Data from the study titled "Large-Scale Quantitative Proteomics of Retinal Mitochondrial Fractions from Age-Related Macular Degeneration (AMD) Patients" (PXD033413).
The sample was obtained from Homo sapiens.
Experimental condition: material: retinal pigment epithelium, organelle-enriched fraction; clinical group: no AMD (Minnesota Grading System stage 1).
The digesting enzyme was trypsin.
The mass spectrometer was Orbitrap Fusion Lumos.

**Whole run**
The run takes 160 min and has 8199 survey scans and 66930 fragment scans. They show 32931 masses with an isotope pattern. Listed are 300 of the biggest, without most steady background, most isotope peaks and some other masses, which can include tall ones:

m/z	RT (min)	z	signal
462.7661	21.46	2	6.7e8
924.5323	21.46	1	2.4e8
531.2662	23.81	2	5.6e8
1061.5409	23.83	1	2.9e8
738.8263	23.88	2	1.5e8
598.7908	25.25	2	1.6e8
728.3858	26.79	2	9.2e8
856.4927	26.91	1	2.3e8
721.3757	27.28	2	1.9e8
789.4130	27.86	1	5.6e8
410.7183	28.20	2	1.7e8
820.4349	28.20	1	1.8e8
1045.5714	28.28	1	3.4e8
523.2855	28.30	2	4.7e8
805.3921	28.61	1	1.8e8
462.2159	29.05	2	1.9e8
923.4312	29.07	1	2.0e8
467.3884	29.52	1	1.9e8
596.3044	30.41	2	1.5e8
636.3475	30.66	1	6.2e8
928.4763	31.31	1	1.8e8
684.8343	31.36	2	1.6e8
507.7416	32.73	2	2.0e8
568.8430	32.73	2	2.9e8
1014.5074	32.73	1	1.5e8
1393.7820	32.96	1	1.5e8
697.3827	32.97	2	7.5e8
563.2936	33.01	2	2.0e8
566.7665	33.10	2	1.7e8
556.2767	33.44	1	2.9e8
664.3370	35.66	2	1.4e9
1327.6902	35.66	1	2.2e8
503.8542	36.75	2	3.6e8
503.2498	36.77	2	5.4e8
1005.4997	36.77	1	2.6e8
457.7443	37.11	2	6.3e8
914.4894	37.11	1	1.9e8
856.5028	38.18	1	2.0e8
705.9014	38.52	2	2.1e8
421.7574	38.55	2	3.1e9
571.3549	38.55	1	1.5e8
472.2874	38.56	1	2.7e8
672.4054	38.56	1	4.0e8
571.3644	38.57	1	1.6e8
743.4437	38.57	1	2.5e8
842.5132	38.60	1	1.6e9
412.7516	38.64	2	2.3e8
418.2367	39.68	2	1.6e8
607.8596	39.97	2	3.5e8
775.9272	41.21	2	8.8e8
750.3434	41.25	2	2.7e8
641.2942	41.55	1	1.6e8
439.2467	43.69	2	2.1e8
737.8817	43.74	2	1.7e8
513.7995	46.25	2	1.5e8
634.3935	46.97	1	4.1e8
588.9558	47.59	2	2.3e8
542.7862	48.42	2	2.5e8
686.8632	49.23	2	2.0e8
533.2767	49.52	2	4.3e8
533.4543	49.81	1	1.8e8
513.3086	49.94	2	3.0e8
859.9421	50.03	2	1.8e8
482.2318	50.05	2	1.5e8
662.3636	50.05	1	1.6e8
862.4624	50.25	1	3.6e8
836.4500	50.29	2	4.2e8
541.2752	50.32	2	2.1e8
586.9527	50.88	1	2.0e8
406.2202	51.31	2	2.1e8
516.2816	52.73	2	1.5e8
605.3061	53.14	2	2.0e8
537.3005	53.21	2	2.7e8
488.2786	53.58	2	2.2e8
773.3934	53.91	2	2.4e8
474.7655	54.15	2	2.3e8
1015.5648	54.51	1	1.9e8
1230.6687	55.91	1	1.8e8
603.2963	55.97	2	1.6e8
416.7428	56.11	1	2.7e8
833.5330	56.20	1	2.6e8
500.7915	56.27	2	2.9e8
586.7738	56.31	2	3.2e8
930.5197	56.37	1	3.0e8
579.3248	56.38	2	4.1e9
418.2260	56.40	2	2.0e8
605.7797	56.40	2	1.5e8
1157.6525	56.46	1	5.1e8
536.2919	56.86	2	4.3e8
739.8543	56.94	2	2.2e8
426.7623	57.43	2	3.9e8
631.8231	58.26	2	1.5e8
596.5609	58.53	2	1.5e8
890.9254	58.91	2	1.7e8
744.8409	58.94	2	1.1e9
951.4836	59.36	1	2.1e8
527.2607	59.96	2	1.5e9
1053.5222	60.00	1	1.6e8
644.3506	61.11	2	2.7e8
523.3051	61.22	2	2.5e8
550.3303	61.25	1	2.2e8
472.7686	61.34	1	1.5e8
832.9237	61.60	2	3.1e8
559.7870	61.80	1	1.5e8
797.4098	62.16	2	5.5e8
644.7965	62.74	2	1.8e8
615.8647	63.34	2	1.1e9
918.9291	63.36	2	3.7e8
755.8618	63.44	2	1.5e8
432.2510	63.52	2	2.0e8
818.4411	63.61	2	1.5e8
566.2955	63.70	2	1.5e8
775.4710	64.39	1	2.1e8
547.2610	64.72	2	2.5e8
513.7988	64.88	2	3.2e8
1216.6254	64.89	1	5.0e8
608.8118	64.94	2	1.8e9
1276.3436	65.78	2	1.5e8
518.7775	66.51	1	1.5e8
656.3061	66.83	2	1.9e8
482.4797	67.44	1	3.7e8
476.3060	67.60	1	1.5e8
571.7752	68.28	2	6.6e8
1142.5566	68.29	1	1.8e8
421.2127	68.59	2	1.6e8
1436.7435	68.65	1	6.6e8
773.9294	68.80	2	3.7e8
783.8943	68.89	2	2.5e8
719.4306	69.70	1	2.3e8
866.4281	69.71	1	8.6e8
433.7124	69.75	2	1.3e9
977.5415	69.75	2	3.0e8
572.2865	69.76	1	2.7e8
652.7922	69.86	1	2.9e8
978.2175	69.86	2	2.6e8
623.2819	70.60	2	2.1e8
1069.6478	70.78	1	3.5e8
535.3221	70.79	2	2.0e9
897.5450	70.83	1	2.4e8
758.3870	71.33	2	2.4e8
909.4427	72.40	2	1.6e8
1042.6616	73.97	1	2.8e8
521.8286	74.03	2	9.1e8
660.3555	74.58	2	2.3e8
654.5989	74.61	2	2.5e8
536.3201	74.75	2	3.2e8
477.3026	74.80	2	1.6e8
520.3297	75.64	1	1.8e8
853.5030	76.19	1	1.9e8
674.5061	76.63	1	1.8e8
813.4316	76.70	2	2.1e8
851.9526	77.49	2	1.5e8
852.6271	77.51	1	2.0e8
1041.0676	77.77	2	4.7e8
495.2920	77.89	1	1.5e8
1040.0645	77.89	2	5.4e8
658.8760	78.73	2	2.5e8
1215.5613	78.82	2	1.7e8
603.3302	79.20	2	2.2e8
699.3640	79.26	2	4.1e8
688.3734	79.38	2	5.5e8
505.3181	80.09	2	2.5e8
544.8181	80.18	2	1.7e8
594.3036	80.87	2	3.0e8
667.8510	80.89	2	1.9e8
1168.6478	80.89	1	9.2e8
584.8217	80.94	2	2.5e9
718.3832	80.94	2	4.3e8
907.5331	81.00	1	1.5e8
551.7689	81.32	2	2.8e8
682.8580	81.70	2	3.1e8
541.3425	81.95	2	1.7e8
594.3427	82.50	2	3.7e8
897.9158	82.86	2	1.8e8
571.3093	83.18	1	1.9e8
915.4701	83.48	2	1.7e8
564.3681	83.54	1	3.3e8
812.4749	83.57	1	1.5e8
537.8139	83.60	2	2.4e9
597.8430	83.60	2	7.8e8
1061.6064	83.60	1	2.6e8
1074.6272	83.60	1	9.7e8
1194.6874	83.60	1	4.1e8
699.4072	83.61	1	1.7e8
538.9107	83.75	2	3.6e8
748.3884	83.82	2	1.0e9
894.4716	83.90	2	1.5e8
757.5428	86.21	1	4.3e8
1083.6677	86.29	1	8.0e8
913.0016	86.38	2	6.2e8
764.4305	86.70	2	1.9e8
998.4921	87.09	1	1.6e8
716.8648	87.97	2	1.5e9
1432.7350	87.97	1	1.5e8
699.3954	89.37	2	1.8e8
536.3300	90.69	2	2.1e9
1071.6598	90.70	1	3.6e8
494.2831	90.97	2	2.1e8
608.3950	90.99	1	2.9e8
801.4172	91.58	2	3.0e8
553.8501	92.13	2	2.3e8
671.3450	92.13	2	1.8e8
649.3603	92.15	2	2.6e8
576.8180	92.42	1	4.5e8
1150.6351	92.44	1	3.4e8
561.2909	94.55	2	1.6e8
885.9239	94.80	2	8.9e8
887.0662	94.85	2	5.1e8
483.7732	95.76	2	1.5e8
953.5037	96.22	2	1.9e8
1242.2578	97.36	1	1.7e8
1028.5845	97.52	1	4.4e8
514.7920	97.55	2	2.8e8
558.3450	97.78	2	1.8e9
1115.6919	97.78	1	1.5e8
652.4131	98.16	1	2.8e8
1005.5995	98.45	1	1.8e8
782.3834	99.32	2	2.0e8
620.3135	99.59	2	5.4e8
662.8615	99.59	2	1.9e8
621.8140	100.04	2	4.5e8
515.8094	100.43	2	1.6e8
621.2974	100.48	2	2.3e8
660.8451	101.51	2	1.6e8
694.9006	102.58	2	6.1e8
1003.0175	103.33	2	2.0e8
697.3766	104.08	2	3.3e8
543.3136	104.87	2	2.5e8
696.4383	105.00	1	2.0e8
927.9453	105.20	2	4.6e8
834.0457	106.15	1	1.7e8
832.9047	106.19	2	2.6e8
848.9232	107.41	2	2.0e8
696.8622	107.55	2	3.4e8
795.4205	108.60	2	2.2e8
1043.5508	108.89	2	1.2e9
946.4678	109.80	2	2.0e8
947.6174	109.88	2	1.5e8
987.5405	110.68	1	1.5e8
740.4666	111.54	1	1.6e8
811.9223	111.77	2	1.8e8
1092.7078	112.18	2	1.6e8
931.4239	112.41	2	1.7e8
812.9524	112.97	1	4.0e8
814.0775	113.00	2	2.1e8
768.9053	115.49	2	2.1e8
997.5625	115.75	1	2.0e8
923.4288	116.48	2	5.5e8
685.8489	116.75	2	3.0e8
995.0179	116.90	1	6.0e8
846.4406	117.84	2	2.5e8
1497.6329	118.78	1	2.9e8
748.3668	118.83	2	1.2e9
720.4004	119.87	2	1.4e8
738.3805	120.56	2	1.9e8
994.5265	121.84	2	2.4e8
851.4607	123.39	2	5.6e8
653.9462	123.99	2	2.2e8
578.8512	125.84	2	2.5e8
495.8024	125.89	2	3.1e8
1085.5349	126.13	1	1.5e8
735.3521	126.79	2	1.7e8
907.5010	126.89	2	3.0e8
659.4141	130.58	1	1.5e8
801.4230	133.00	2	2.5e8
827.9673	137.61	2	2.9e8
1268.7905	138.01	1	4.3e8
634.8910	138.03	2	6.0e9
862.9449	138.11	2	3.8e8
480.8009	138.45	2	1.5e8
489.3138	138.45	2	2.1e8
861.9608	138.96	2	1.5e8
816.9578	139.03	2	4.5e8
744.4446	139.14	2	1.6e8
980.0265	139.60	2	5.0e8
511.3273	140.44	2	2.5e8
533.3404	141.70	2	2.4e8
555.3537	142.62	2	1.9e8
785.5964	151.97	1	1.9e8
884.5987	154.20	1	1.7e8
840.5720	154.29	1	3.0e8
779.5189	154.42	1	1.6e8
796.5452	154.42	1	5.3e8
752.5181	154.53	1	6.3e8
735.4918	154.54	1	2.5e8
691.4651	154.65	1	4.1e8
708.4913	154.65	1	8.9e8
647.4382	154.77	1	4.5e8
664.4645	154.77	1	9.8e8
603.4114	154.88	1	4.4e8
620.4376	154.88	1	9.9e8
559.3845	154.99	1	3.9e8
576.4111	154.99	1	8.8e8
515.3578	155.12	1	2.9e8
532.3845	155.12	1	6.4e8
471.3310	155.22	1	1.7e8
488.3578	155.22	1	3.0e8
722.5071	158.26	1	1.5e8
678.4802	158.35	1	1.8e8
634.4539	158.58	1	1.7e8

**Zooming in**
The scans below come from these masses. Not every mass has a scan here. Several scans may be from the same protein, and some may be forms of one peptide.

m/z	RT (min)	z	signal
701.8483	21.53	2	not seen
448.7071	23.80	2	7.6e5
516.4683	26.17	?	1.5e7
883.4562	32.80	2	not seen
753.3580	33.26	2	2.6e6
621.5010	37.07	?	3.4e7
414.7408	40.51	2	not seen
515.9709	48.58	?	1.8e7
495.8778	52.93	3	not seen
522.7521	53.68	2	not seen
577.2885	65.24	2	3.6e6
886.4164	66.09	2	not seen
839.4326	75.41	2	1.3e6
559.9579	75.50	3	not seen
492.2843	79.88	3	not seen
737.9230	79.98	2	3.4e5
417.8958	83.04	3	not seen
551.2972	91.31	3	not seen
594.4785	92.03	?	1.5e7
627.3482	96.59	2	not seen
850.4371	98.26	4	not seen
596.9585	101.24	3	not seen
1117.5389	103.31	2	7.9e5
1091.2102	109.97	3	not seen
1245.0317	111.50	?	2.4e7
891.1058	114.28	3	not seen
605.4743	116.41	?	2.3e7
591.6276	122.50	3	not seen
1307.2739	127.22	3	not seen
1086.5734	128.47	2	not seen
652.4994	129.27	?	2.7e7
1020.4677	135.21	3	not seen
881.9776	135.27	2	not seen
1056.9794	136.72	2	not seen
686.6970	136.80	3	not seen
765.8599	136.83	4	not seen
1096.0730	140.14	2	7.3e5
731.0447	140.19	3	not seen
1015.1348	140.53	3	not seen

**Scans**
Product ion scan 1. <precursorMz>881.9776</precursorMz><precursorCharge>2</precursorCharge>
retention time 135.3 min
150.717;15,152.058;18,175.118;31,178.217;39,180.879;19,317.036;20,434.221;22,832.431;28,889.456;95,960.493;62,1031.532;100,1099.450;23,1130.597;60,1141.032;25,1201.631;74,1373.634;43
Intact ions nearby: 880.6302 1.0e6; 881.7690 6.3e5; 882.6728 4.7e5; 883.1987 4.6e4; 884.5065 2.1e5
Sequence: VVSLYAVAAGLAVDC[+57.0215]VR
Confidence: 0.99
From: Bcl-2-related ovarian killer protein (BOK, Q9UMX3)
What each peak is:
y1 175.118
y3 434.221
y7 832.431
y8 889.456
y9 960.493
y10 1031.532
y11 1130.597
y12 1201.631

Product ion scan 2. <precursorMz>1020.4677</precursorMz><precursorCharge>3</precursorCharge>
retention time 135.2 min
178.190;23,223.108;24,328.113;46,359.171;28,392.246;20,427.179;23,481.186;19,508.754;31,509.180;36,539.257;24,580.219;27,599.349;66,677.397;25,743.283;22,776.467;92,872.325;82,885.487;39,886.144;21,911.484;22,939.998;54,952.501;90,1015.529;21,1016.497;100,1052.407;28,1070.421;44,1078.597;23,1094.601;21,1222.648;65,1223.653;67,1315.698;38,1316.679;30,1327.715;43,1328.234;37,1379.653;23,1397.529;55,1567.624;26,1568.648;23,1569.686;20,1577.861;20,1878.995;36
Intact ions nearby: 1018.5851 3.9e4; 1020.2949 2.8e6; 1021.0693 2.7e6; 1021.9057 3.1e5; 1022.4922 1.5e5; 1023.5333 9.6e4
Sequence: C[+39.9949]VEHAYEPTPDDVAISYLPLAHM[+15.9949]FER
Confidence: 0.35
Alternative assignments: something else (0.65)
From: Long-chain-fatty-acid--CoA ligase 5 (ACSL5, Q9ULC5), if the peptide is right
What each peak is:
y8 1016.497
y8^2+ 508.754
b4 509.180
b5 580.219
b6 743.283
b7 872.325
b9 1070.421
b12 1397.529
b14 1567.624
y8-64 952.501
b9-18 1052.407
a4 481.186
int. PDD 328.113
int. PDDV 427.179

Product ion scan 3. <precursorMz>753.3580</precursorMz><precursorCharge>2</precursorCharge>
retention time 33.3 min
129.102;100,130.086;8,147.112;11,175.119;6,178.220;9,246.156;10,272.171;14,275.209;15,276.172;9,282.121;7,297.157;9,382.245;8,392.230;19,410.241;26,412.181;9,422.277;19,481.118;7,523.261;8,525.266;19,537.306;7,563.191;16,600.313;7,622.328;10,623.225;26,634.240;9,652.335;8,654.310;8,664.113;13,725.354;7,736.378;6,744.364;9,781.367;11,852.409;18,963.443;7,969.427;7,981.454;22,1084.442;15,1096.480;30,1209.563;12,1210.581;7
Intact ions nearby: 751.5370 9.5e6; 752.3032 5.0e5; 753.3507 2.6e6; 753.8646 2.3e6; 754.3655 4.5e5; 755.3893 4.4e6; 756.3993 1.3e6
Sequence: [-17.0265]-QGKLDEAEDDFKK
Confidence: 0.99
From: DnaJ homolog subfamily C member 3 (DNAJC3, Q13217)
What each peak is:
y1 147.112
y2 275.209
y3 422.277
y4 537.306
y5 652.335
y6 781.367
y7 852.409
y8 981.454
y9 1096.480
y10 1209.563
b3 297.157
b4 410.241
b5 525.266
b6 654.310
b7 725.354
b9 969.427
b10 1084.442
y1-18 129.102
y1-17 130.086
y8-18 963.443
b4-18 392.230
a4 382.245
p-18^2+ 744.364
int. FK 276.172

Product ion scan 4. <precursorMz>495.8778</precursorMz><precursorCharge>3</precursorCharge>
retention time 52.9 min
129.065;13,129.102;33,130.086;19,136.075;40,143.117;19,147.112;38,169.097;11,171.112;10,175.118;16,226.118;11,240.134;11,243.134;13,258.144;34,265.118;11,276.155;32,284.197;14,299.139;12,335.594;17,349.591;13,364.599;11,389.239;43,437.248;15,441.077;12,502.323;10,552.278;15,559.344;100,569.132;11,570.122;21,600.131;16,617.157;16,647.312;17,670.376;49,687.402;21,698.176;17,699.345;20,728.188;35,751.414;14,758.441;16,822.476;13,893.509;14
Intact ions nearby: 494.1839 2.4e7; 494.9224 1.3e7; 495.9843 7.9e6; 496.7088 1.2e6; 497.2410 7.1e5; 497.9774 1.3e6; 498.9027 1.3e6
Sequence: AGMSAEQAQGLLEK with an iron(III) ion in place of three protons (+52.911 Da) (unlocalised)
Confidence: 0.90
From: Glutathione S-transferase kappa 1 (GSTK1, Q9Y2Q3)
What each peak is:
y1 147.112
y2 276.155
y3 389.239
y4 502.323
y5 559.344
y6 687.402
y7 758.441
b2 129.065
b6 600.131
b7 728.188
y1-18 129.102
y1-17 130.086
y2-18 258.144
y6-17 670.376
int. GL-28 143.117
int. GL 171.112
int. LE 243.134
int. GLL 284.197

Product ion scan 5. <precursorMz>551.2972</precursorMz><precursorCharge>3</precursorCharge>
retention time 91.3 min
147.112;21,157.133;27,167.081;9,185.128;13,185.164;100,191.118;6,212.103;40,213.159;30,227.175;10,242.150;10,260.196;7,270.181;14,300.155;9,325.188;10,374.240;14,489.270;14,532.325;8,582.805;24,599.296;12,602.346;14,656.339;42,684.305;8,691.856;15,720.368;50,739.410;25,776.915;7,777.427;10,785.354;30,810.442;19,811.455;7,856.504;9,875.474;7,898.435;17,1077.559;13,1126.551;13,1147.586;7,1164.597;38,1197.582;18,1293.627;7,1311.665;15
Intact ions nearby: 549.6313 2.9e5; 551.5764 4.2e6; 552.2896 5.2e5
Sequence: no reliable match

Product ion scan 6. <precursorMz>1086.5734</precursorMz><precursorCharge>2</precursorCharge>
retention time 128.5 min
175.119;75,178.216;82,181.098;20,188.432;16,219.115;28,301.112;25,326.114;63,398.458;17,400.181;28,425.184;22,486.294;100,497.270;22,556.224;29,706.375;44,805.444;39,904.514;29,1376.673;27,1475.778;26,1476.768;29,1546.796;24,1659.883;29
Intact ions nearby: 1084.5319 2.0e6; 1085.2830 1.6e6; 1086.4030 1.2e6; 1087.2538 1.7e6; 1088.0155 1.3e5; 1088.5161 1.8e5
Sequence: VGDQILAVDDEIVVGYPIEK
Confidence: 0.90
From: Multiple PDZ domain protein (MPDZ, O75970)
What each peak is:
y4 486.294
y6 706.375
y7 805.444
y8 904.514
y12 1376.673
y13 1475.778
y14 1546.796
y15 1659.883
b4 400.181
int. GDQ 301.112

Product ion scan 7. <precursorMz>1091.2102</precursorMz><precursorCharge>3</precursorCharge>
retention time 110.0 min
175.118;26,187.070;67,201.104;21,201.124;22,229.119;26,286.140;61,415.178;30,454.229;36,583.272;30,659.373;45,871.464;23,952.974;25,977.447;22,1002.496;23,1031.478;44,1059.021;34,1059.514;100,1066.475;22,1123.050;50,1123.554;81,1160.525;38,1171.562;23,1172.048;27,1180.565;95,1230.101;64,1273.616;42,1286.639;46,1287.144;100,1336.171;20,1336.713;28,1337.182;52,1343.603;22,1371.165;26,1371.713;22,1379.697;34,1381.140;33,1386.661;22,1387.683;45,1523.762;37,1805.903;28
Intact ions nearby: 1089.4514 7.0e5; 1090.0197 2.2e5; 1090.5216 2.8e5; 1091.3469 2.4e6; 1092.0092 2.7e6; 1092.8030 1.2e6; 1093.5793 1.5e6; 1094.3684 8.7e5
Sequence: EVGEVSVLVN[+0.9840]NAGVVSGHHLLEC[+57.0215]PDELIER
Confidence: 0.35
Alternative assignments: EVGEVSVLVNN[+0.9840]AGVVSGHHLLEC[+57.0215]PDELIER (0.05); something else (0.60)
The doubt is over which residue is modified.
From: Retinol dehydrogenase 10 (RDH10, Q8IZV5), if the peptide is right
What each peak is for the first candidate:
y1 175.118
y5 659.373
y7 871.464
y8 1031.478
y9 1160.525
y10 1273.616
y12 1523.762
y20^2+ 1123.050
y21^2+ 1180.565
y22^2+ 1230.101
y23^2+ 1286.639
y24^2+ 1336.171
y25^2+ 1379.697
b2 229.119
b3 286.140
b4 415.178
y21-18^2+ 1171.562
y21-17^2+ 1172.048
y25-17^2+ 1371.165
b6-18 583.272
b11-18 1123.554
a2 201.124
int. GE 187.070
y23^2+ 13C 1287.144

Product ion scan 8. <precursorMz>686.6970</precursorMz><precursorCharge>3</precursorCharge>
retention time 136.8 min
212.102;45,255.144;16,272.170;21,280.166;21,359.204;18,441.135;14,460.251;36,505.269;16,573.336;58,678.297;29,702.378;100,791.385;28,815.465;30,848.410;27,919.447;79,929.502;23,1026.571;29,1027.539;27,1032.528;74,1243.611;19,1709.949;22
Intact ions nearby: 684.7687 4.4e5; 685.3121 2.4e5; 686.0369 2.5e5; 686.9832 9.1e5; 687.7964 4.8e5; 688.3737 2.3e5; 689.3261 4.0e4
Sequence: C[+57.0215]AVLN[-17.0265]HLGALPNIELTSPR
Confidence: 0.70
Alternative assignments: something else (0.30)
From: Monoacylglycerol lipase ABHD2 (ABHD2, P08910), if the peptide is right
What each peak is:
y2 272.170
y3 359.204
y4 460.251
y5 573.336
y6 702.378
y7 815.465
y8 929.502
y9 1026.571
b6 678.297
b7 791.385
b8 848.410
b9 919.447
b10 1032.528
b12 1243.611
y2-17 255.144
y9-17^2+ 505.269
y16-18 1709.949
int. PN 212.102

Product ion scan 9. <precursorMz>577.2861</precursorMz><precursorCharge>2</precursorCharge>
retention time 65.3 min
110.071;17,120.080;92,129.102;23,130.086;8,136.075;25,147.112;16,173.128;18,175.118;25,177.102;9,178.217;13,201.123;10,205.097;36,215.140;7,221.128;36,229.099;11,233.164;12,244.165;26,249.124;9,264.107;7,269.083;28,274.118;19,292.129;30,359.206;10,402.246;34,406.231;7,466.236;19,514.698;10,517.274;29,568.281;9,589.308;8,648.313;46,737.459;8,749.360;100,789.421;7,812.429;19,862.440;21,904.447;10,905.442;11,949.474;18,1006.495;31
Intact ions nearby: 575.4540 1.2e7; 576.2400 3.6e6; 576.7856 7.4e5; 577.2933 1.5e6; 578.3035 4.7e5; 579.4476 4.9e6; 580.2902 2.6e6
Sequence: FGSLTMDGGLR
Confidence: 0.99
From: Serine/threonine-protein kinase TBK1 (TBK1, Q9UHD2)
What each peak is:
y1 175.118
y4 402.246
y5 517.274
y6 648.313
y7 749.360
y8 862.440
y9 949.474
y10 1006.495
b2 205.097
b3 292.129
y9-18^2+ 466.236
b3-18 274.118
a2 177.102
p-18^2+ 568.281
int. SL-28 173.128
int. SL 201.123
int. LT 215.140
Imm-F 120.080

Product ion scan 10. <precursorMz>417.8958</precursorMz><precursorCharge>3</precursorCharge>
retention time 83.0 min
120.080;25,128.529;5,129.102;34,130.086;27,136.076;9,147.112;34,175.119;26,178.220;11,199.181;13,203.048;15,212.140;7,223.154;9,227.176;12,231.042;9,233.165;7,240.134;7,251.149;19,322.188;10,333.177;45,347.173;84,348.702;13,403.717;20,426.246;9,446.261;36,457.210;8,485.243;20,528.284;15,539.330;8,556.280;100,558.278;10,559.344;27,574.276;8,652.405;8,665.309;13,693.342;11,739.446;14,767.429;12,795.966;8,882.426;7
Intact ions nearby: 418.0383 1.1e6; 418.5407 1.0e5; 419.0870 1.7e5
Sequence: M[+15.9949]E[-18.0106]LLAHLLGEK
Confidence: 0.85
Alternative assignments: something else (0.15)
From: Glutathione S-transferase kappa 1 (GSTK1, Q9Y2Q3)
What each peak is:
y1 147.112
y3 333.177
y4 446.261
y5 559.344
y6^2+ 348.702
b4 485.243
b5 556.280
b6 693.342
b6^2+ 347.173
b7^2+ 403.717
y1-18 129.102
y1-17 130.086
a5 528.284
int. LL-28 199.181
int. HL-28 223.154
int. LL 227.176
int. HL 251.149
int. LAH 322.188

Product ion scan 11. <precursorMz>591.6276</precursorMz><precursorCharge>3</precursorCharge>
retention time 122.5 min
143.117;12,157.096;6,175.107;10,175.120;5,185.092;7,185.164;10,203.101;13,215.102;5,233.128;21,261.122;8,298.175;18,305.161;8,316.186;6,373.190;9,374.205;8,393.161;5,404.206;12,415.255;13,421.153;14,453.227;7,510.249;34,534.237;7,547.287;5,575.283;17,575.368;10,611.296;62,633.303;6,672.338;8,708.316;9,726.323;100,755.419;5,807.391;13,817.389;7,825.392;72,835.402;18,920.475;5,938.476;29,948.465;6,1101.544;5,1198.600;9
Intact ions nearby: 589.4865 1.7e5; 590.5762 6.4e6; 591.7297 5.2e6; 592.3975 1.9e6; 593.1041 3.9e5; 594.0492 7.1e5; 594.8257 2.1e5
Sequence: TTLVC[+57.0215]PYLVDTGMFR
Confidence: 0.99
From: Retinol dehydrogenase 10 (RDH10, Q8IZV5)
What each peak is:
y1 175.120
y3 453.227
y4 510.249
y5 611.296
y6 726.323
y7 825.392
y8 938.476
y9 1101.544
y10 1198.600
b2 203.101
b3 316.186
b4 415.255
b5 575.283
b6 672.338
b7 835.402
y2-17 305.161
y6-18 708.316
b2-18 185.092
b3-18 298.175
b7-18 817.389
a2 175.107
a5 547.287
int. VD 215.102
int. PY-28 233.128
int. PY 261.122
int. LVC[+57.0215] 373.190
int. PYL 374.205
int. C[+57.0215]PY 421.153
int. C[+57.0215]PYL 534.237

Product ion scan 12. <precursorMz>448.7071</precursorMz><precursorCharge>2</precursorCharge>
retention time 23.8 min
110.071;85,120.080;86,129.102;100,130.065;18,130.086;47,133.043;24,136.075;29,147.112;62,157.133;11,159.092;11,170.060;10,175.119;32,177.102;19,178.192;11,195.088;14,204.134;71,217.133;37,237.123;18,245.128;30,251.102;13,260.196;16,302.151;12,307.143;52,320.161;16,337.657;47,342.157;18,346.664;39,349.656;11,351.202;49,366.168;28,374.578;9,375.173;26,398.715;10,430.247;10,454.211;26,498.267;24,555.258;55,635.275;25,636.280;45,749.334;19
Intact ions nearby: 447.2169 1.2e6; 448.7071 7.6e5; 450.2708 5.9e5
Sequence: FGHTFC[+57.0215]K
Confidence: 0.99
From: Transcriptional activator protein Pur-alpha (PURA, Q00577)
What each peak is:
y1 147.112
y2 307.143
y3 454.211
y4 555.258
y5^2+ 346.664
y6 749.334
y6^2+ 375.173
b3 342.157
y1-18 129.102
y1-17 130.086
y5-18^2+ 337.657
y6-18^2+ 366.168
a2 177.102
int. GH 195.088
Imm-H 110.071
Imm-F 120.080
Imm-C(cam) 133.043

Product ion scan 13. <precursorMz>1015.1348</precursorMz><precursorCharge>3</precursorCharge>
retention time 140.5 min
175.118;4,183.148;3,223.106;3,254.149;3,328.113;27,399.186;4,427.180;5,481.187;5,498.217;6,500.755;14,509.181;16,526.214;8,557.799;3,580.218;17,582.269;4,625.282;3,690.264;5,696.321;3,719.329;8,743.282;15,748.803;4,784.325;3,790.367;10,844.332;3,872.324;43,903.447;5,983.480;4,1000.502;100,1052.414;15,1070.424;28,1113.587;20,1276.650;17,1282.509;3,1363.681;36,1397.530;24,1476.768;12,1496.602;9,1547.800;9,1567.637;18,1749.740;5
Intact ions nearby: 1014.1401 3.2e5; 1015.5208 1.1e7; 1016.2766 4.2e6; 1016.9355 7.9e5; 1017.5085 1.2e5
Sequence: C[+39.9949]VEHAYEPTPDDVAISYLPLAHMFER
Confidence: 0.70
Alternative assignments: something else (0.30)
From: Long-chain-fatty-acid--CoA ligase 5 (ACSL5, Q9ULC5), if the peptide is right
What each peak is:
y1 175.118
y4 582.269
y5 719.329
y6 790.367
y7 903.447
y8 1000.502
y8^2+ 500.755
y9 1113.587
y10 1276.650
y11 1363.681
y12 1476.768
y13 1547.800
b4 509.181
b5 580.218
b6 743.282
b7 872.324
b9 1070.424
b11 1282.509
b12 1397.530
b13 1496.602
b13^2+ 748.803
b14 1567.637
b14^2+ 784.325
y8-17 983.480
b9-18 1052.414
b12-18^2+ 690.264
b16-18 1749.740
a4 481.187
a7 844.332
int. PDD 328.113
int. PDDV 427.180
int. PDDVA 498.217
int. PTPDD 526.214
int. PTPDDV 625.282

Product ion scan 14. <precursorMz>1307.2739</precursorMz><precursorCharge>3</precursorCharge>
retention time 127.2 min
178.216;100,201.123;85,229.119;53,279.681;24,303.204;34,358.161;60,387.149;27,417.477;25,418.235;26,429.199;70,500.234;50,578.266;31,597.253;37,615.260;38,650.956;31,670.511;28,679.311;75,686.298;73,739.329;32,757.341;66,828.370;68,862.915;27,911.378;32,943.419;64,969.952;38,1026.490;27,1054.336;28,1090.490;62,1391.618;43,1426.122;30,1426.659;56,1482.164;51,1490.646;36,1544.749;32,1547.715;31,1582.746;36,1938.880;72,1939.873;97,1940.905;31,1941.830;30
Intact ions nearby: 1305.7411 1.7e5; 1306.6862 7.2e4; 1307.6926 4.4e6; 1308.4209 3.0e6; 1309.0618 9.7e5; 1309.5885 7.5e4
Sequence: DLEAADAAALQAGNGEEEILPHC[+57.0215]NLQVFTYTC[+57.0215]DVGK
Confidence: 0.90
From: Retinol dehydrogenase 10 (RDH10, Q8IZV5)
What each peak is:
y3 303.204
y4 418.235
y5 578.266
y6 679.311
y8 943.419
y9 1090.490
y13 1544.749
y16 1938.880
y16^2+ 969.952
y17^2+ 1026.490
b2 229.119
b3 358.161
b4 429.199
b5 500.234
b6 615.260
b7 686.298
b8 757.341
b9 828.370
b6-18 597.253
b8-18 739.329
a2 201.123
int. EAAD 387.149
y16 13C 1939.873

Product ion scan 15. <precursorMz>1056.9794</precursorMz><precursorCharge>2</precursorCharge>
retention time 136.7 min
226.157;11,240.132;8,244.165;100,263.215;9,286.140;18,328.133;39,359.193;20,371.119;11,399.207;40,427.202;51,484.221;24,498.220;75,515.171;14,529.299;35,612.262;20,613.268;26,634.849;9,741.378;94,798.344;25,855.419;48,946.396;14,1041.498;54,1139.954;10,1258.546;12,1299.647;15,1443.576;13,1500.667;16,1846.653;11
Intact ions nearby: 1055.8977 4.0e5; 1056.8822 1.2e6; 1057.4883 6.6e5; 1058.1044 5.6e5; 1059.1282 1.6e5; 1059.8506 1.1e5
Sequence: C[+39.9949]IAVGESDGSIWNPDGIDPK
Confidence: 0.70
Alternative assignments: something else (0.30)
From: Glutamate dehydrogenase 1, mitochondrial (GLUD1, P00367) (or a close relative), if the peptide is right
What each peak is:
y2 244.165
y3 359.193
y5 529.299
y7 741.378
y8 855.419
y9 1041.498
b3 328.133
b4 427.202
b5 484.221
b6 613.268
b12 1258.546
y2-18 226.157
a4 399.207
int. VGE 286.140
int. PDGID 498.220

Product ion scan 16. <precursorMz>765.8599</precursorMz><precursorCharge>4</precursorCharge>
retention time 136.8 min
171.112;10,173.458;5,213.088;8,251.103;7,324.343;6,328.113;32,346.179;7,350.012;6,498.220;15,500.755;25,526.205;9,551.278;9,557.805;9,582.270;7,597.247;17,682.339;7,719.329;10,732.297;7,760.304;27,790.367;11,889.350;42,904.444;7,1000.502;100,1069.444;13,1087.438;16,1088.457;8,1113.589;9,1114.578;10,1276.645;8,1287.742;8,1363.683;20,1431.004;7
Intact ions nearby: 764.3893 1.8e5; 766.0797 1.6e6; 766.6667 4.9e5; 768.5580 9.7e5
Sequence: C[+57.0215]VEHAYEPTPDDVAISYLPLAHMFER
Confidence: 0.90
From: Long-chain-fatty-acid--CoA ligase 5 (ACSL5, Q9ULC5)
What each peak is:
y4 582.270
y5 719.329
y6 790.367
y8 1000.502
y8^2+ 500.755
y9 1113.589
y10 1276.645
y11 1363.683
y11^2+ 682.339
b4 526.205
b5 597.247
b6 760.304
b7 889.350
b9 1087.438
b9-18 1069.444
int. VA 171.112
int. PD 213.088
int. SY 251.103
int. PDD 328.113
int. PDDVA 498.220

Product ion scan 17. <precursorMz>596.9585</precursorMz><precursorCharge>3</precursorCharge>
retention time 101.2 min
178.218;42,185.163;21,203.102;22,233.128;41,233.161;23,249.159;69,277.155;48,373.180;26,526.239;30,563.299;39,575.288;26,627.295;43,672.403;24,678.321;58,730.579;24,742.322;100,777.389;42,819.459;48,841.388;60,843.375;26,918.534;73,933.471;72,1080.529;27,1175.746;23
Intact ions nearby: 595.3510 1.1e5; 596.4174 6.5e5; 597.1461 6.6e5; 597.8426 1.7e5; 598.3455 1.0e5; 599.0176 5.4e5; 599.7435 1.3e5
Relative to scan 11, this peptide measures about 15.99 Da heavier. Shared peaks include scan 11's b2 and b5. Moved by the same mass: scan 11's y4 to 526.239, y5 to 627.295, y6 to 742.322, y7 to 841.388.
Sequence: TTLVC[+57.0215]PYLVDTGM[+15.9949]FR
Confidence: 0.90
From: Retinol dehydrogenase 10 (RDH10, Q8IZV5)
What each peak is:
y4 526.239
y5 627.295
y6 742.322
y7 841.388
b2 203.102
b5 575.288
y5-64 563.299
y6-64 678.321
y7-64 777.389

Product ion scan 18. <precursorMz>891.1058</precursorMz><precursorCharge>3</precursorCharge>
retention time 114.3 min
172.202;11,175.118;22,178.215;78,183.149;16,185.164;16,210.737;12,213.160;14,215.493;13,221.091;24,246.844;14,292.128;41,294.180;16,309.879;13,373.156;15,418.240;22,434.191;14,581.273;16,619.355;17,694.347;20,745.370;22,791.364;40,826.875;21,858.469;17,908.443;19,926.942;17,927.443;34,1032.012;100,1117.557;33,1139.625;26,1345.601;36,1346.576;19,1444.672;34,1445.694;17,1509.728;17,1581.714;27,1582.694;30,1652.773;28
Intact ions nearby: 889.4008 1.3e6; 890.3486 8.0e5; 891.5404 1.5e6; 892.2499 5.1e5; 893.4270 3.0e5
Sequence: YGAFGLPITVAHVD[-18.0106]GQTHMLFGSDR
Confidence: 0.55
Alternative assignments: YGAFGLPITVAHVDGQT[-18.0106]HMLFGSDR (0.25); something else (0.20)
The doubt is over which residue is modified.
From: Glutathione S-transferase kappa 1 (GSTK1, Q9Y2Q3)
What each peak is for the first candidate:
y1 175.118
y4 434.191
y5 581.273
y6 694.347
y12 1345.601
y13 1444.672
y14 1581.714
y14^2+ 791.364
y15 1652.773
y15^2+ 826.875
y17^2+ 926.942
y19^2+ 1032.012
b2 221.091
b3 292.128
int. PITVAH 619.355
y17^2+ 13C 927.443

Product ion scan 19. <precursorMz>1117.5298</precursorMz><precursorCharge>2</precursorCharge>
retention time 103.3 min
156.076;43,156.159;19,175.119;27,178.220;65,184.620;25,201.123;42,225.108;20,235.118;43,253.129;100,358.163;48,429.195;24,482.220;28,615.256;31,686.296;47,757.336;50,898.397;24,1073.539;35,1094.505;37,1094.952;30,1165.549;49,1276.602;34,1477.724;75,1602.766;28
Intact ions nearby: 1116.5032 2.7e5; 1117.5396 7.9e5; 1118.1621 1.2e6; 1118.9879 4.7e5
Compared with scan 14, the neutral mass is about 1685.75 Da lighter. Recurring here: scan 14's b3, b4, b6, b7 and b8. Shifted by that mass: that scan's y16 to 253.129 (y2 here).
Sequence: DLEAADAAALQAGNGEEEILPH
Confidence: 0.90
From: Retinol dehydrogenase 10 (RDH10, Q8IZV5)
What each peak is:
y1 156.076
y2 253.129
y10 1094.505
y11 1165.549
y14 1477.724
b3 358.163
b4 429.195
b6 615.256
b7 686.296
b8 757.336
y2-18 235.118
y16-17 1602.766
b5-18 482.220
a2 201.123

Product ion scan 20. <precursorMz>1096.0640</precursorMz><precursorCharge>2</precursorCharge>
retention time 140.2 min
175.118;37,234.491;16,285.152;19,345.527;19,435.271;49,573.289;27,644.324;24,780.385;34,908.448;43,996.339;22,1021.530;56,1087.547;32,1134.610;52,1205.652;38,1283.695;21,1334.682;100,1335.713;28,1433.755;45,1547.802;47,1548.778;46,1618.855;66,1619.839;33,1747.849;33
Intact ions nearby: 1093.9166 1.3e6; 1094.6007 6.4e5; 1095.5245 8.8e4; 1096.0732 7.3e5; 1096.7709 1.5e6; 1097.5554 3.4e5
Sequence: KSDLEANVEALIQETDFLR
Confidence: 0.99
What each peak is:
y1 175.118
y3 435.271
y6 780.385
y7 908.448
y8 1021.530
y9 1134.610
y10 1205.652
y11 1334.682
y12 1433.755
y13 1547.802
y14 1618.855
b5 573.289
b6 644.324
b12 1283.695
p-17^2+ 1087.547

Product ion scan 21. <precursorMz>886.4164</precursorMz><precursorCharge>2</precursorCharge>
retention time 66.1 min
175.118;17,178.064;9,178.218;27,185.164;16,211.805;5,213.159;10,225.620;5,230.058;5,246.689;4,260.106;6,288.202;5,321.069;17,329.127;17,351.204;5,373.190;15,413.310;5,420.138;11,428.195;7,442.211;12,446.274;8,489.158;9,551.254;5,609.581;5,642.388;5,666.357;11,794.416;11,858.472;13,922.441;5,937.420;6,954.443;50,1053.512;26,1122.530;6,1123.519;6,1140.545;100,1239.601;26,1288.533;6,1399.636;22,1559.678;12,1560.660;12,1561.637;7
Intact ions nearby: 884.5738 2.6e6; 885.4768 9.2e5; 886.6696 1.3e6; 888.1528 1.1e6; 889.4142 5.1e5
Sequence: VLC[+57.0215]C[+57.0215]VSVC[+57.0215]QGYSALR
Confidence: 0.99
From: Monoacylglycerol lipase ABHD2 (ABHD2, P08910)
What each peak is:
y1 175.118
y2 288.202
y4 446.274
y6 666.357
y7 794.416
y8 954.443
y9 1053.512
y10 1140.545
y11 1239.601
y12 1399.636
y13 1559.678
b2 213.159
b3 373.190
y8-17 937.420
y10-18 1122.530
y10-17 1123.519
a2 185.164
int. C[+57.0215]V 260.106
int. C[+57.0215]C[+57.0215] 321.069
int. C[+57.0215]C[+57.0215]V 420.138

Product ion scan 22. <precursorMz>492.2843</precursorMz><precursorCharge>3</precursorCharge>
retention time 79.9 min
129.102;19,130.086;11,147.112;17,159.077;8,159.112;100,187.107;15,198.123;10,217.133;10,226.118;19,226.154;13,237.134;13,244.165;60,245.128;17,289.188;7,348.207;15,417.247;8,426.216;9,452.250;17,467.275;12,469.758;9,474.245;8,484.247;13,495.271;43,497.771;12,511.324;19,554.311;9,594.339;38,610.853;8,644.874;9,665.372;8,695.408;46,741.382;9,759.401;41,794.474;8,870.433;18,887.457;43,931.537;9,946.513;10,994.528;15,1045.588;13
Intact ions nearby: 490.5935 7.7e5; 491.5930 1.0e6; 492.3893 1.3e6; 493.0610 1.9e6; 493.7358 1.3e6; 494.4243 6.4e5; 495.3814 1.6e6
Sequence: SVPFIHVPSPAVPK
Confidence: 0.99
From: Leucine-rich repeat and calponin homology domain-containing protein 4 (LRCH4, O75427)
What each peak is:
y1 147.112
y2 244.165
y5 511.324
y7 695.408
y7^2+ 348.207
y8 794.474
y9 931.537
y12^2+ 644.874
b2 187.107
y1-18 129.102
y1-17 130.086
y2-18 226.154
b9-18 946.513
a2 159.112
int. PF-28 217.133
int. HV 237.134
int. PF 245.128
int. PSPAV 452.250
int. PFIH 495.271
int. PFIHV 594.339

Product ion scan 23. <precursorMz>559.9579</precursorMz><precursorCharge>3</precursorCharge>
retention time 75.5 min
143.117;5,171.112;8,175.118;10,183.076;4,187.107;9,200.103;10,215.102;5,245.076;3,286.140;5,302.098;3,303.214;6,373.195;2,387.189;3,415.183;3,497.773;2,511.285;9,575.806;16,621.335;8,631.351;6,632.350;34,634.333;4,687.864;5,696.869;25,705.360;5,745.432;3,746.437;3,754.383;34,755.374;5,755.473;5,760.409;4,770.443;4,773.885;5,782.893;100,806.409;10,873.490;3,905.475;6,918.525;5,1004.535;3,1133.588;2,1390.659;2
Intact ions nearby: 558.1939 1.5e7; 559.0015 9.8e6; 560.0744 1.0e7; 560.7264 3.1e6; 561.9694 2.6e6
Sequence: LGDELEMIRPSVYR
Confidence: 0.99
From: Bcl-2-related ovarian killer protein (BOK, Q9UMX3)
What each peak is:
y1 175.118
y5 621.335
y8^2+ 511.285
y9^2+ 575.806
y10^2+ 632.350
y11^2+ 696.869
y12^2+ 754.383
y13^2+ 782.893
b2 171.112
b3 286.140
b4 415.183
y6-17 760.409
y7-17 873.490
y8-17 1004.535
y9-17 1133.588
y11-18^2+ 687.864
y13-18^2+ 773.885
a2 143.117
a4 387.189
int. SV 187.107
int. DE 245.076
int. GDE 302.098

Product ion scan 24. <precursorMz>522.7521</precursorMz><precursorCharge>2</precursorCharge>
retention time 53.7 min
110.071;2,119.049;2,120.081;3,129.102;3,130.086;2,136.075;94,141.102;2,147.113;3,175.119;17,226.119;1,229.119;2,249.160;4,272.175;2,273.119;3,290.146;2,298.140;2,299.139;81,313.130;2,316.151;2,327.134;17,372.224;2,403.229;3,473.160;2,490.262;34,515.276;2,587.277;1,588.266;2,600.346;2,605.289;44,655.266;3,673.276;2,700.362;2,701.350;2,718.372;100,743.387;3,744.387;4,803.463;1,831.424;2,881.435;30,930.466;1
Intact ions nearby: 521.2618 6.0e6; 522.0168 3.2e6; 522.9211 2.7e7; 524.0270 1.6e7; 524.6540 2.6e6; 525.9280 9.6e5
Sequence: YYLDSLDR
Confidence: 0.99
From: Guanine nucleotide-binding protein G(o) subunit alpha (GNAO1, P09471)
What each peak is:
y1 175.119
y2 290.146
y3 403.229
y4 490.262
y5 605.289
y6 718.372
y7 881.435
b2 327.134
y2-17 273.119
y5-18 587.277
y5-17 588.266
y6-18 700.362
y6-17 701.350
a2 299.139
int. LD 229.119
int. LDS-18 298.140
int. LDS 316.151
Imm-Y 136.075

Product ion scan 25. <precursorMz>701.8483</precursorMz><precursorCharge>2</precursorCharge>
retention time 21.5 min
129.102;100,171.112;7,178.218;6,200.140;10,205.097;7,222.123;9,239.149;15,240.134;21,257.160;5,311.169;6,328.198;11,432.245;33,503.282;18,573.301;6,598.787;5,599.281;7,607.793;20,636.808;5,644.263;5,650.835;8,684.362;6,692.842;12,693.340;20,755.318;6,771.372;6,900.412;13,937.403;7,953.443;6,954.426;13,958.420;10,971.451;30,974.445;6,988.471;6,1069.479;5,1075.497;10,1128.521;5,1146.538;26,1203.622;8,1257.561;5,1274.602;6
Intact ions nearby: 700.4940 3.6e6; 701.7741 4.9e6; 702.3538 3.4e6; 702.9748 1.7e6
Sequence: KQATNNNEAKN[+0.9840]GI
Confidence: 0.99
From: Retinol dehydrogenase 10 (RDH10, Q8IZV5)
What each peak is:
y4 432.245
y5 503.282
y9 974.445
y10 1075.497
y11 1146.538
y12 1274.602
b2 257.160
b3 328.198
b7 771.372
b8 900.412
b9 971.451
b11^2+ 607.793
y2-18 171.112
y11-18 1128.521
y12-17 1257.561
b2-18 239.149
b2-17 240.134
b3-17 311.169
b9-18 953.443
b9-17 954.426
b11-18^2+ 598.787
b11-17^2+ 599.281
p-18^2+ 692.842
p-17^2+ 693.340
int. AK 200.140

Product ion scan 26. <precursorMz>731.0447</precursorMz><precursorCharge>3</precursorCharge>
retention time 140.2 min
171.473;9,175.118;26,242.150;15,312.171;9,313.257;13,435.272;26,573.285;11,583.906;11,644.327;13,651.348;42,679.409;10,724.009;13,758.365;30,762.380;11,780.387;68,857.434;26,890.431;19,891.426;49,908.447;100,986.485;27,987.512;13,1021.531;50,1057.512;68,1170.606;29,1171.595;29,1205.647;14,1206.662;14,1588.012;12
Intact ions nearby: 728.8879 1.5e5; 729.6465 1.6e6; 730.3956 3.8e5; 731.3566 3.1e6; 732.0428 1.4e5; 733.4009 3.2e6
Same neutral mass as scan 20, at another charge and at about the same time. Recurring here: that scan's b5, b6, y1, y3, y6, y7, y8 and y10.
Sequence: KSDLEANVEALIQETDFLR
Confidence: 0.99
What each peak is:
y1 175.118
y3 435.272
y5 651.348
y6 780.387
y7 908.447
y8 1021.531
y10 1205.647
b5 573.285
b6 644.327
b7 758.365
b8 857.434
b9 986.485
b10 1057.512
b11 1170.606
y6-18 762.380
y7-18 890.431
y7-17 891.426
int. IQ 242.150

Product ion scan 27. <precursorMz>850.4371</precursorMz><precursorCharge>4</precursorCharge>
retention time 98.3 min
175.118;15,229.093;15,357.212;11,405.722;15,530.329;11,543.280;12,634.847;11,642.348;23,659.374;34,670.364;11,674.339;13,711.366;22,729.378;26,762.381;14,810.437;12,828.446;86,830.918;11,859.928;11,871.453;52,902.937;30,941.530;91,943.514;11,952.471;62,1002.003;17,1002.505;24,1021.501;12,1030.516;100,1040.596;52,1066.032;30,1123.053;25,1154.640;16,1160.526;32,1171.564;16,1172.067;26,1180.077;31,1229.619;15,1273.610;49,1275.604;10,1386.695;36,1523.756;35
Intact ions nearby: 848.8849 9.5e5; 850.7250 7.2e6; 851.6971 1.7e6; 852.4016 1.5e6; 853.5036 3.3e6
Sequence: KEVGEVSVLVNNAGVVSGHHLLEC[+57.0215]PDELIER
Confidence: 0.99
From: Retinol dehydrogenase 10 (RDH10, Q8IZV5)
What each peak is:
y1 175.118
y4 530.329
y5 659.374
y7 871.453
y9 1160.526
y10 1273.610
y11 1386.695
y12 1523.756
y12^2+ 762.381
y13^2+ 830.918
y15^2+ 902.937
y16^2+ 952.471
y17^2+ 1002.003
y18^2+ 1030.516
y19^2+ 1066.032
y20^2+ 1123.053
y21^2+ 1180.077
y22^2+ 1229.619
b3 357.212
b5 543.280
b6 642.348
b7 729.378
b8 828.446
b9 941.530
b10 1040.596
b11 1154.640
b12^2+ 634.847
b13^2+ 670.364
y18-18^2+ 1021.501
y21-17^2+ 1171.564
b7-18 711.366
b8-18 810.437
b8-18^2+ 405.722
int. NN 229.093
y17^2+ 13C 1002.505
y21-17^2+ 13C 1172.067

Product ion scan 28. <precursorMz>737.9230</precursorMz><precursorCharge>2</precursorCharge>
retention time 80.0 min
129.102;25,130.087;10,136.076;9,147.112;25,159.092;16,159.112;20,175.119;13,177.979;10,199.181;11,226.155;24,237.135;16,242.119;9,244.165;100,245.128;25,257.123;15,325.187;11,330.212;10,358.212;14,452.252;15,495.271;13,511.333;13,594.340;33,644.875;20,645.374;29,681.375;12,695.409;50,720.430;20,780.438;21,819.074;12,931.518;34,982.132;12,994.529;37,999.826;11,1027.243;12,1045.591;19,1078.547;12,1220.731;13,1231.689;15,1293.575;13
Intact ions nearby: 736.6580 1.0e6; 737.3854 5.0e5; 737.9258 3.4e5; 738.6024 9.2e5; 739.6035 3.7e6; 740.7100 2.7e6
Same neutral mass as scan 22, at another charge and at about the same time. Shared peaks include that scan's y1, y2, y5, y7, y9 and y12^2+.
Sequence: SVPFIHVPSPAVPK
Confidence: 0.99
From: Leucine-rich repeat and calponin homology domain-containing protein 4 (LRCH4, O75427)
What each peak is:
y1 147.112
y2 244.165
y5 511.333
y7 695.409
y9 931.518
y12^2+ 644.875
b6 681.375
b7 780.438
b12 1231.689
y1-18 129.102
y1-17 130.087
y2-18 226.155
a2 159.112
int. HV 237.135
int. PF 245.128
int. PFI 358.212
int. PSPAV 452.252
int. PFIH 495.271
int. PFIHV 594.340
y12^2+ 13C 645.374

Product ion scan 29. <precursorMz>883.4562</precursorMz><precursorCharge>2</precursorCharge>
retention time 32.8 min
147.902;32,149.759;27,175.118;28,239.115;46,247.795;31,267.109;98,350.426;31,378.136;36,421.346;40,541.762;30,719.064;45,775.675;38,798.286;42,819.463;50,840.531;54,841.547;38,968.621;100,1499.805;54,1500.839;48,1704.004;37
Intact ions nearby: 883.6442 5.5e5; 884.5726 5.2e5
Sequence: HEEAESDKPVVIGSIR
Confidence: 0.90
From: Beta/gamma crystallin domain-containing protein 1 (CRYBG1, Q9Y4K1)
What each peak is:
y1 175.118
y8 840.531
y9 968.621
y14 1499.805
b2 267.109
b7 798.286
b3-18 378.136
a2 239.115

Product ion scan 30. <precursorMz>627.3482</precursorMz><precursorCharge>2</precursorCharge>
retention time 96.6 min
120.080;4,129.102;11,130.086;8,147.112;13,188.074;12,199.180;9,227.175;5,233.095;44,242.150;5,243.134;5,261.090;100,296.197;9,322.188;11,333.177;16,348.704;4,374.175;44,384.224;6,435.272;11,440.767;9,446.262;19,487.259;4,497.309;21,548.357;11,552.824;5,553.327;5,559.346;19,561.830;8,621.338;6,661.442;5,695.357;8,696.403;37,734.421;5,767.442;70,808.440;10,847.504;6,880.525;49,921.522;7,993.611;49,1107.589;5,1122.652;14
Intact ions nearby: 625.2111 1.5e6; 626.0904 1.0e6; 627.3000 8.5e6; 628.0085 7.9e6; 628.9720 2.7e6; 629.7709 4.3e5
Relative to scan 10, the neutral mass is about 2.02 Da heavier. Recurring here: scan 10's y1, y3, y4, y5 and y6^2+. Moved by the same mass: scan 10's b4 to 487.259, b6 to 695.357.
Sequence: MELLAHLLGEK
Confidence: 0.99
From: Glutathione S-transferase kappa 1 (GSTK1, Q9Y2Q3)
What each peak is:
y1 147.112
y3 333.177
y4 446.262
y5 559.346
y6 696.403
y6^2+ 348.704
y7 767.442
y7^2+ 384.224
y8 880.525
y8^2+ 440.767
y9 993.611
y9^2+ 497.309
y10 1122.652
y10^2+ 561.830
b2 261.090
b3 374.175
b4 487.259
b6 695.357
b7 808.440
b8 921.522
b10 1107.589
y1-18 129.102
y1-17 130.086
y10-18^2+ 552.824
a2 233.095
int. LL-28 199.180
int. LL 227.175
int. EL 243.134
int. LAH 322.188
int. LLAH 435.272
y10-18^2+ 13C 553.327

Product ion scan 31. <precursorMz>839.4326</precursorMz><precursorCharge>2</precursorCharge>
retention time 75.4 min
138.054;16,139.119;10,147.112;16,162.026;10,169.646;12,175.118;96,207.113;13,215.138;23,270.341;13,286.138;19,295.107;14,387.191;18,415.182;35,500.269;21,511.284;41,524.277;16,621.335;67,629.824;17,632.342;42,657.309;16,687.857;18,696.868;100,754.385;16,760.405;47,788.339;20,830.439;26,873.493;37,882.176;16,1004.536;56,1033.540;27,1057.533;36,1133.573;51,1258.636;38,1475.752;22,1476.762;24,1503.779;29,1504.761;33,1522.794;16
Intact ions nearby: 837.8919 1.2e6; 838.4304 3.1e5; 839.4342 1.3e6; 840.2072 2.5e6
The same neutral mass as scan 23, in a different charge state and at about the same time. The peaks in common include that scan's b3, b4, y1, y5, y8^2+, y10^2+, y11^2+ and y12^2+.
Sequence: LGDELEMIRPSVYR
Confidence: 0.99
From: Bcl-2-related ovarian killer protein (BOK, Q9UMX3)
What each peak is:
y1 175.118
y4 524.277
y5 621.335
y8^2+ 511.284
y10^2+ 632.342
y11^2+ 696.868
y12^2+ 754.385
b3 286.138
b4 415.182
b6 657.309
b7 788.339
b9 1057.533
y6-17 760.405
y7-17 873.493
y8-17 1004.536
y9-17 1133.573
y11-18^2+ 687.857
p-18^2+ 830.439

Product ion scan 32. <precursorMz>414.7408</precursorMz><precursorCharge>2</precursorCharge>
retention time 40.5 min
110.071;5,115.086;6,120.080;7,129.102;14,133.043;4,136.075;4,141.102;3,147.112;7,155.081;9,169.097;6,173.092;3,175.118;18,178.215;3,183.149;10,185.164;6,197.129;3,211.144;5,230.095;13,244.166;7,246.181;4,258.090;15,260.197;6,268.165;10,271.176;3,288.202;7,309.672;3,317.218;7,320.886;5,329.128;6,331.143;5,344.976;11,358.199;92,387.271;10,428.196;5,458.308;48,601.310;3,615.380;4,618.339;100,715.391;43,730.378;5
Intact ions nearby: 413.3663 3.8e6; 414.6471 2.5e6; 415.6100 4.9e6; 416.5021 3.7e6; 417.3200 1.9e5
Sequence: LPC[+57.0215]AVLR
Confidence: 0.99
From: Protein THEM6 (THEM6, Q8WUY1)
What each peak is:
y1 175.118
y2 288.202
y3 387.271
y4 458.308
y5 618.339
y5^2+ 309.672
y6 715.391
y6^2+ 358.199
b2 211.144
y2-17 271.176
y5-17 601.310
a2 183.149
int. PC[+57.0215]-28 230.095
int. PC[+57.0215] 258.090
int. PC[+57.0215]A 329.128
int. C[+57.0215]AV 331.143
int. PC[+57.0215]AV 428.196
Imm-C(cam) 133.043

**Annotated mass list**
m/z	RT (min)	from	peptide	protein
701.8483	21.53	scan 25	KQATNNNEAKN[+0.9840]GI	RDH10
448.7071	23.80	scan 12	FGHTFC[+57.0215]K	PURA
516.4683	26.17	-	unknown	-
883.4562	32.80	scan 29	HEEAESDKPVVIGSIR	CRYBG1
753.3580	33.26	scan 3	[-17.0265]-QGKLDEAEDDFKK	DNAJC3
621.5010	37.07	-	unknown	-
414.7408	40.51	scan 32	LPC[+57.0215]AVLR	THEM6
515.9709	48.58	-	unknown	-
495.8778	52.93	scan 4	AGMSAEQAQGLLEK with an iron(III) ion in place of three protons (+52.911 Da); the site is not settled	GSTK1
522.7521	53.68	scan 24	YYLDSLDR	GNAO1
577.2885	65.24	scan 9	FGSLTMDGGLR	TBK1
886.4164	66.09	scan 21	VLC[+57.0215]C[+57.0215]VSVC[+57.0215]QGYSALR	ABHD2
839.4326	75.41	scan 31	LGDELEMIRPSVYR	BOK
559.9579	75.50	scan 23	LGDELEMIRPSVYR	BOK
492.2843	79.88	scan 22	SVPFIHVPSPAVPK	LRCH4
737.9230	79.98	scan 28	SVPFIHVPSPAVPK	LRCH4
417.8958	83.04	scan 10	M[+15.9949]E[-18.0106]LLAHLLGEK	GSTK1
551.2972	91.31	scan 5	unknown	-
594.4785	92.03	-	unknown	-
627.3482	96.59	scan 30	MELLAHLLGEK	GSTK1
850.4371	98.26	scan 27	KEVGEVSVLVNNAGVVSGHHLLEC[+57.0215]PDELIER	RDH10
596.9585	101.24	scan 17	TTLVC[+57.0215]PYLVDTGM[+15.9949]FR	RDH10
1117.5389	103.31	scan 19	DLEAADAAALQAGNGEEEILPH	RDH10
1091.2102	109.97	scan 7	EVGEVSVLVN[+0.9840]NAGVVSGHHLLEC[+57.0215]PDELIER (only a guess)	RDH10, if the peptide is right
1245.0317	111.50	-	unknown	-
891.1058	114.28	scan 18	YGAFGLPITVAHVD[-18.0106]GQTHMLFGSDR (site uncertain)	GSTK1
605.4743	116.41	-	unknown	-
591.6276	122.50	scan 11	TTLVC[+57.0215]PYLVDTGMFR	RDH10
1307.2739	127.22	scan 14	DLEAADAAALQAGNGEEEILPHC[+57.0215]NLQVFTYTC[+57.0215]DVGK	RDH10
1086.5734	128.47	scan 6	VGDQILAVDDEIVVGYPIEK	MPDZ
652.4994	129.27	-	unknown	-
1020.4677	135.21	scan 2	C[+39.9949]VEHAYEPTPDDVAISYLPLAHM[+15.9949]FER (only a guess)	ACSL5, if the peptide is right
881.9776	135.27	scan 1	VVSLYAVAAGLAVDC[+57.0215]VR	BOK
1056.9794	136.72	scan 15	C[+39.9949]IAVGESDGSIWNPDGIDPK (uncertain)	GLUD1 (or a close relative), if the peptide is right
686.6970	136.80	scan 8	C[+57.0215]AVLN[-17.0265]HLGALPNIELTSPR (uncertain)	ABHD2, if the peptide is right
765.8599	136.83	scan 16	C[+57.0215]VEHAYEPTPDDVAISYLPLAHMFER	ACSL5
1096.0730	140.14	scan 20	KSDLEANVEALIQETDFLR	-
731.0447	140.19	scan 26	KSDLEANVEALIQETDFLR	-
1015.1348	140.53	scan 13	C[+39.9949]VEHAYEPTPDDVAISYLPLAHMFER (uncertain)	ACSL5, if the peptide is right

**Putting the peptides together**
- Scans 1, 23 and 31: 2 peptides of Bcl-2-related ovarian killer protein (BOK, Q9UMX3). These scans cover residues 73-86 and 123-139 of its 212 residues.
- Scans 4, 10, 18 and 30: 3 peptides of Glutathione S-transferase kappa 1 (GSTK1, Q9Y2Q3). These scans cover residues 145-158 and 178-213 of its 226 residues.
- Scans 11, 14, 17, 19, 25 and 27: 5 peptides of Retinol dehydrogenase 10 (RDH10, Q8IZV5). These scans cover residues 86-121, 134-164, 238-252 and 329-341 of its 341 residues. Scan 7 may belong here too.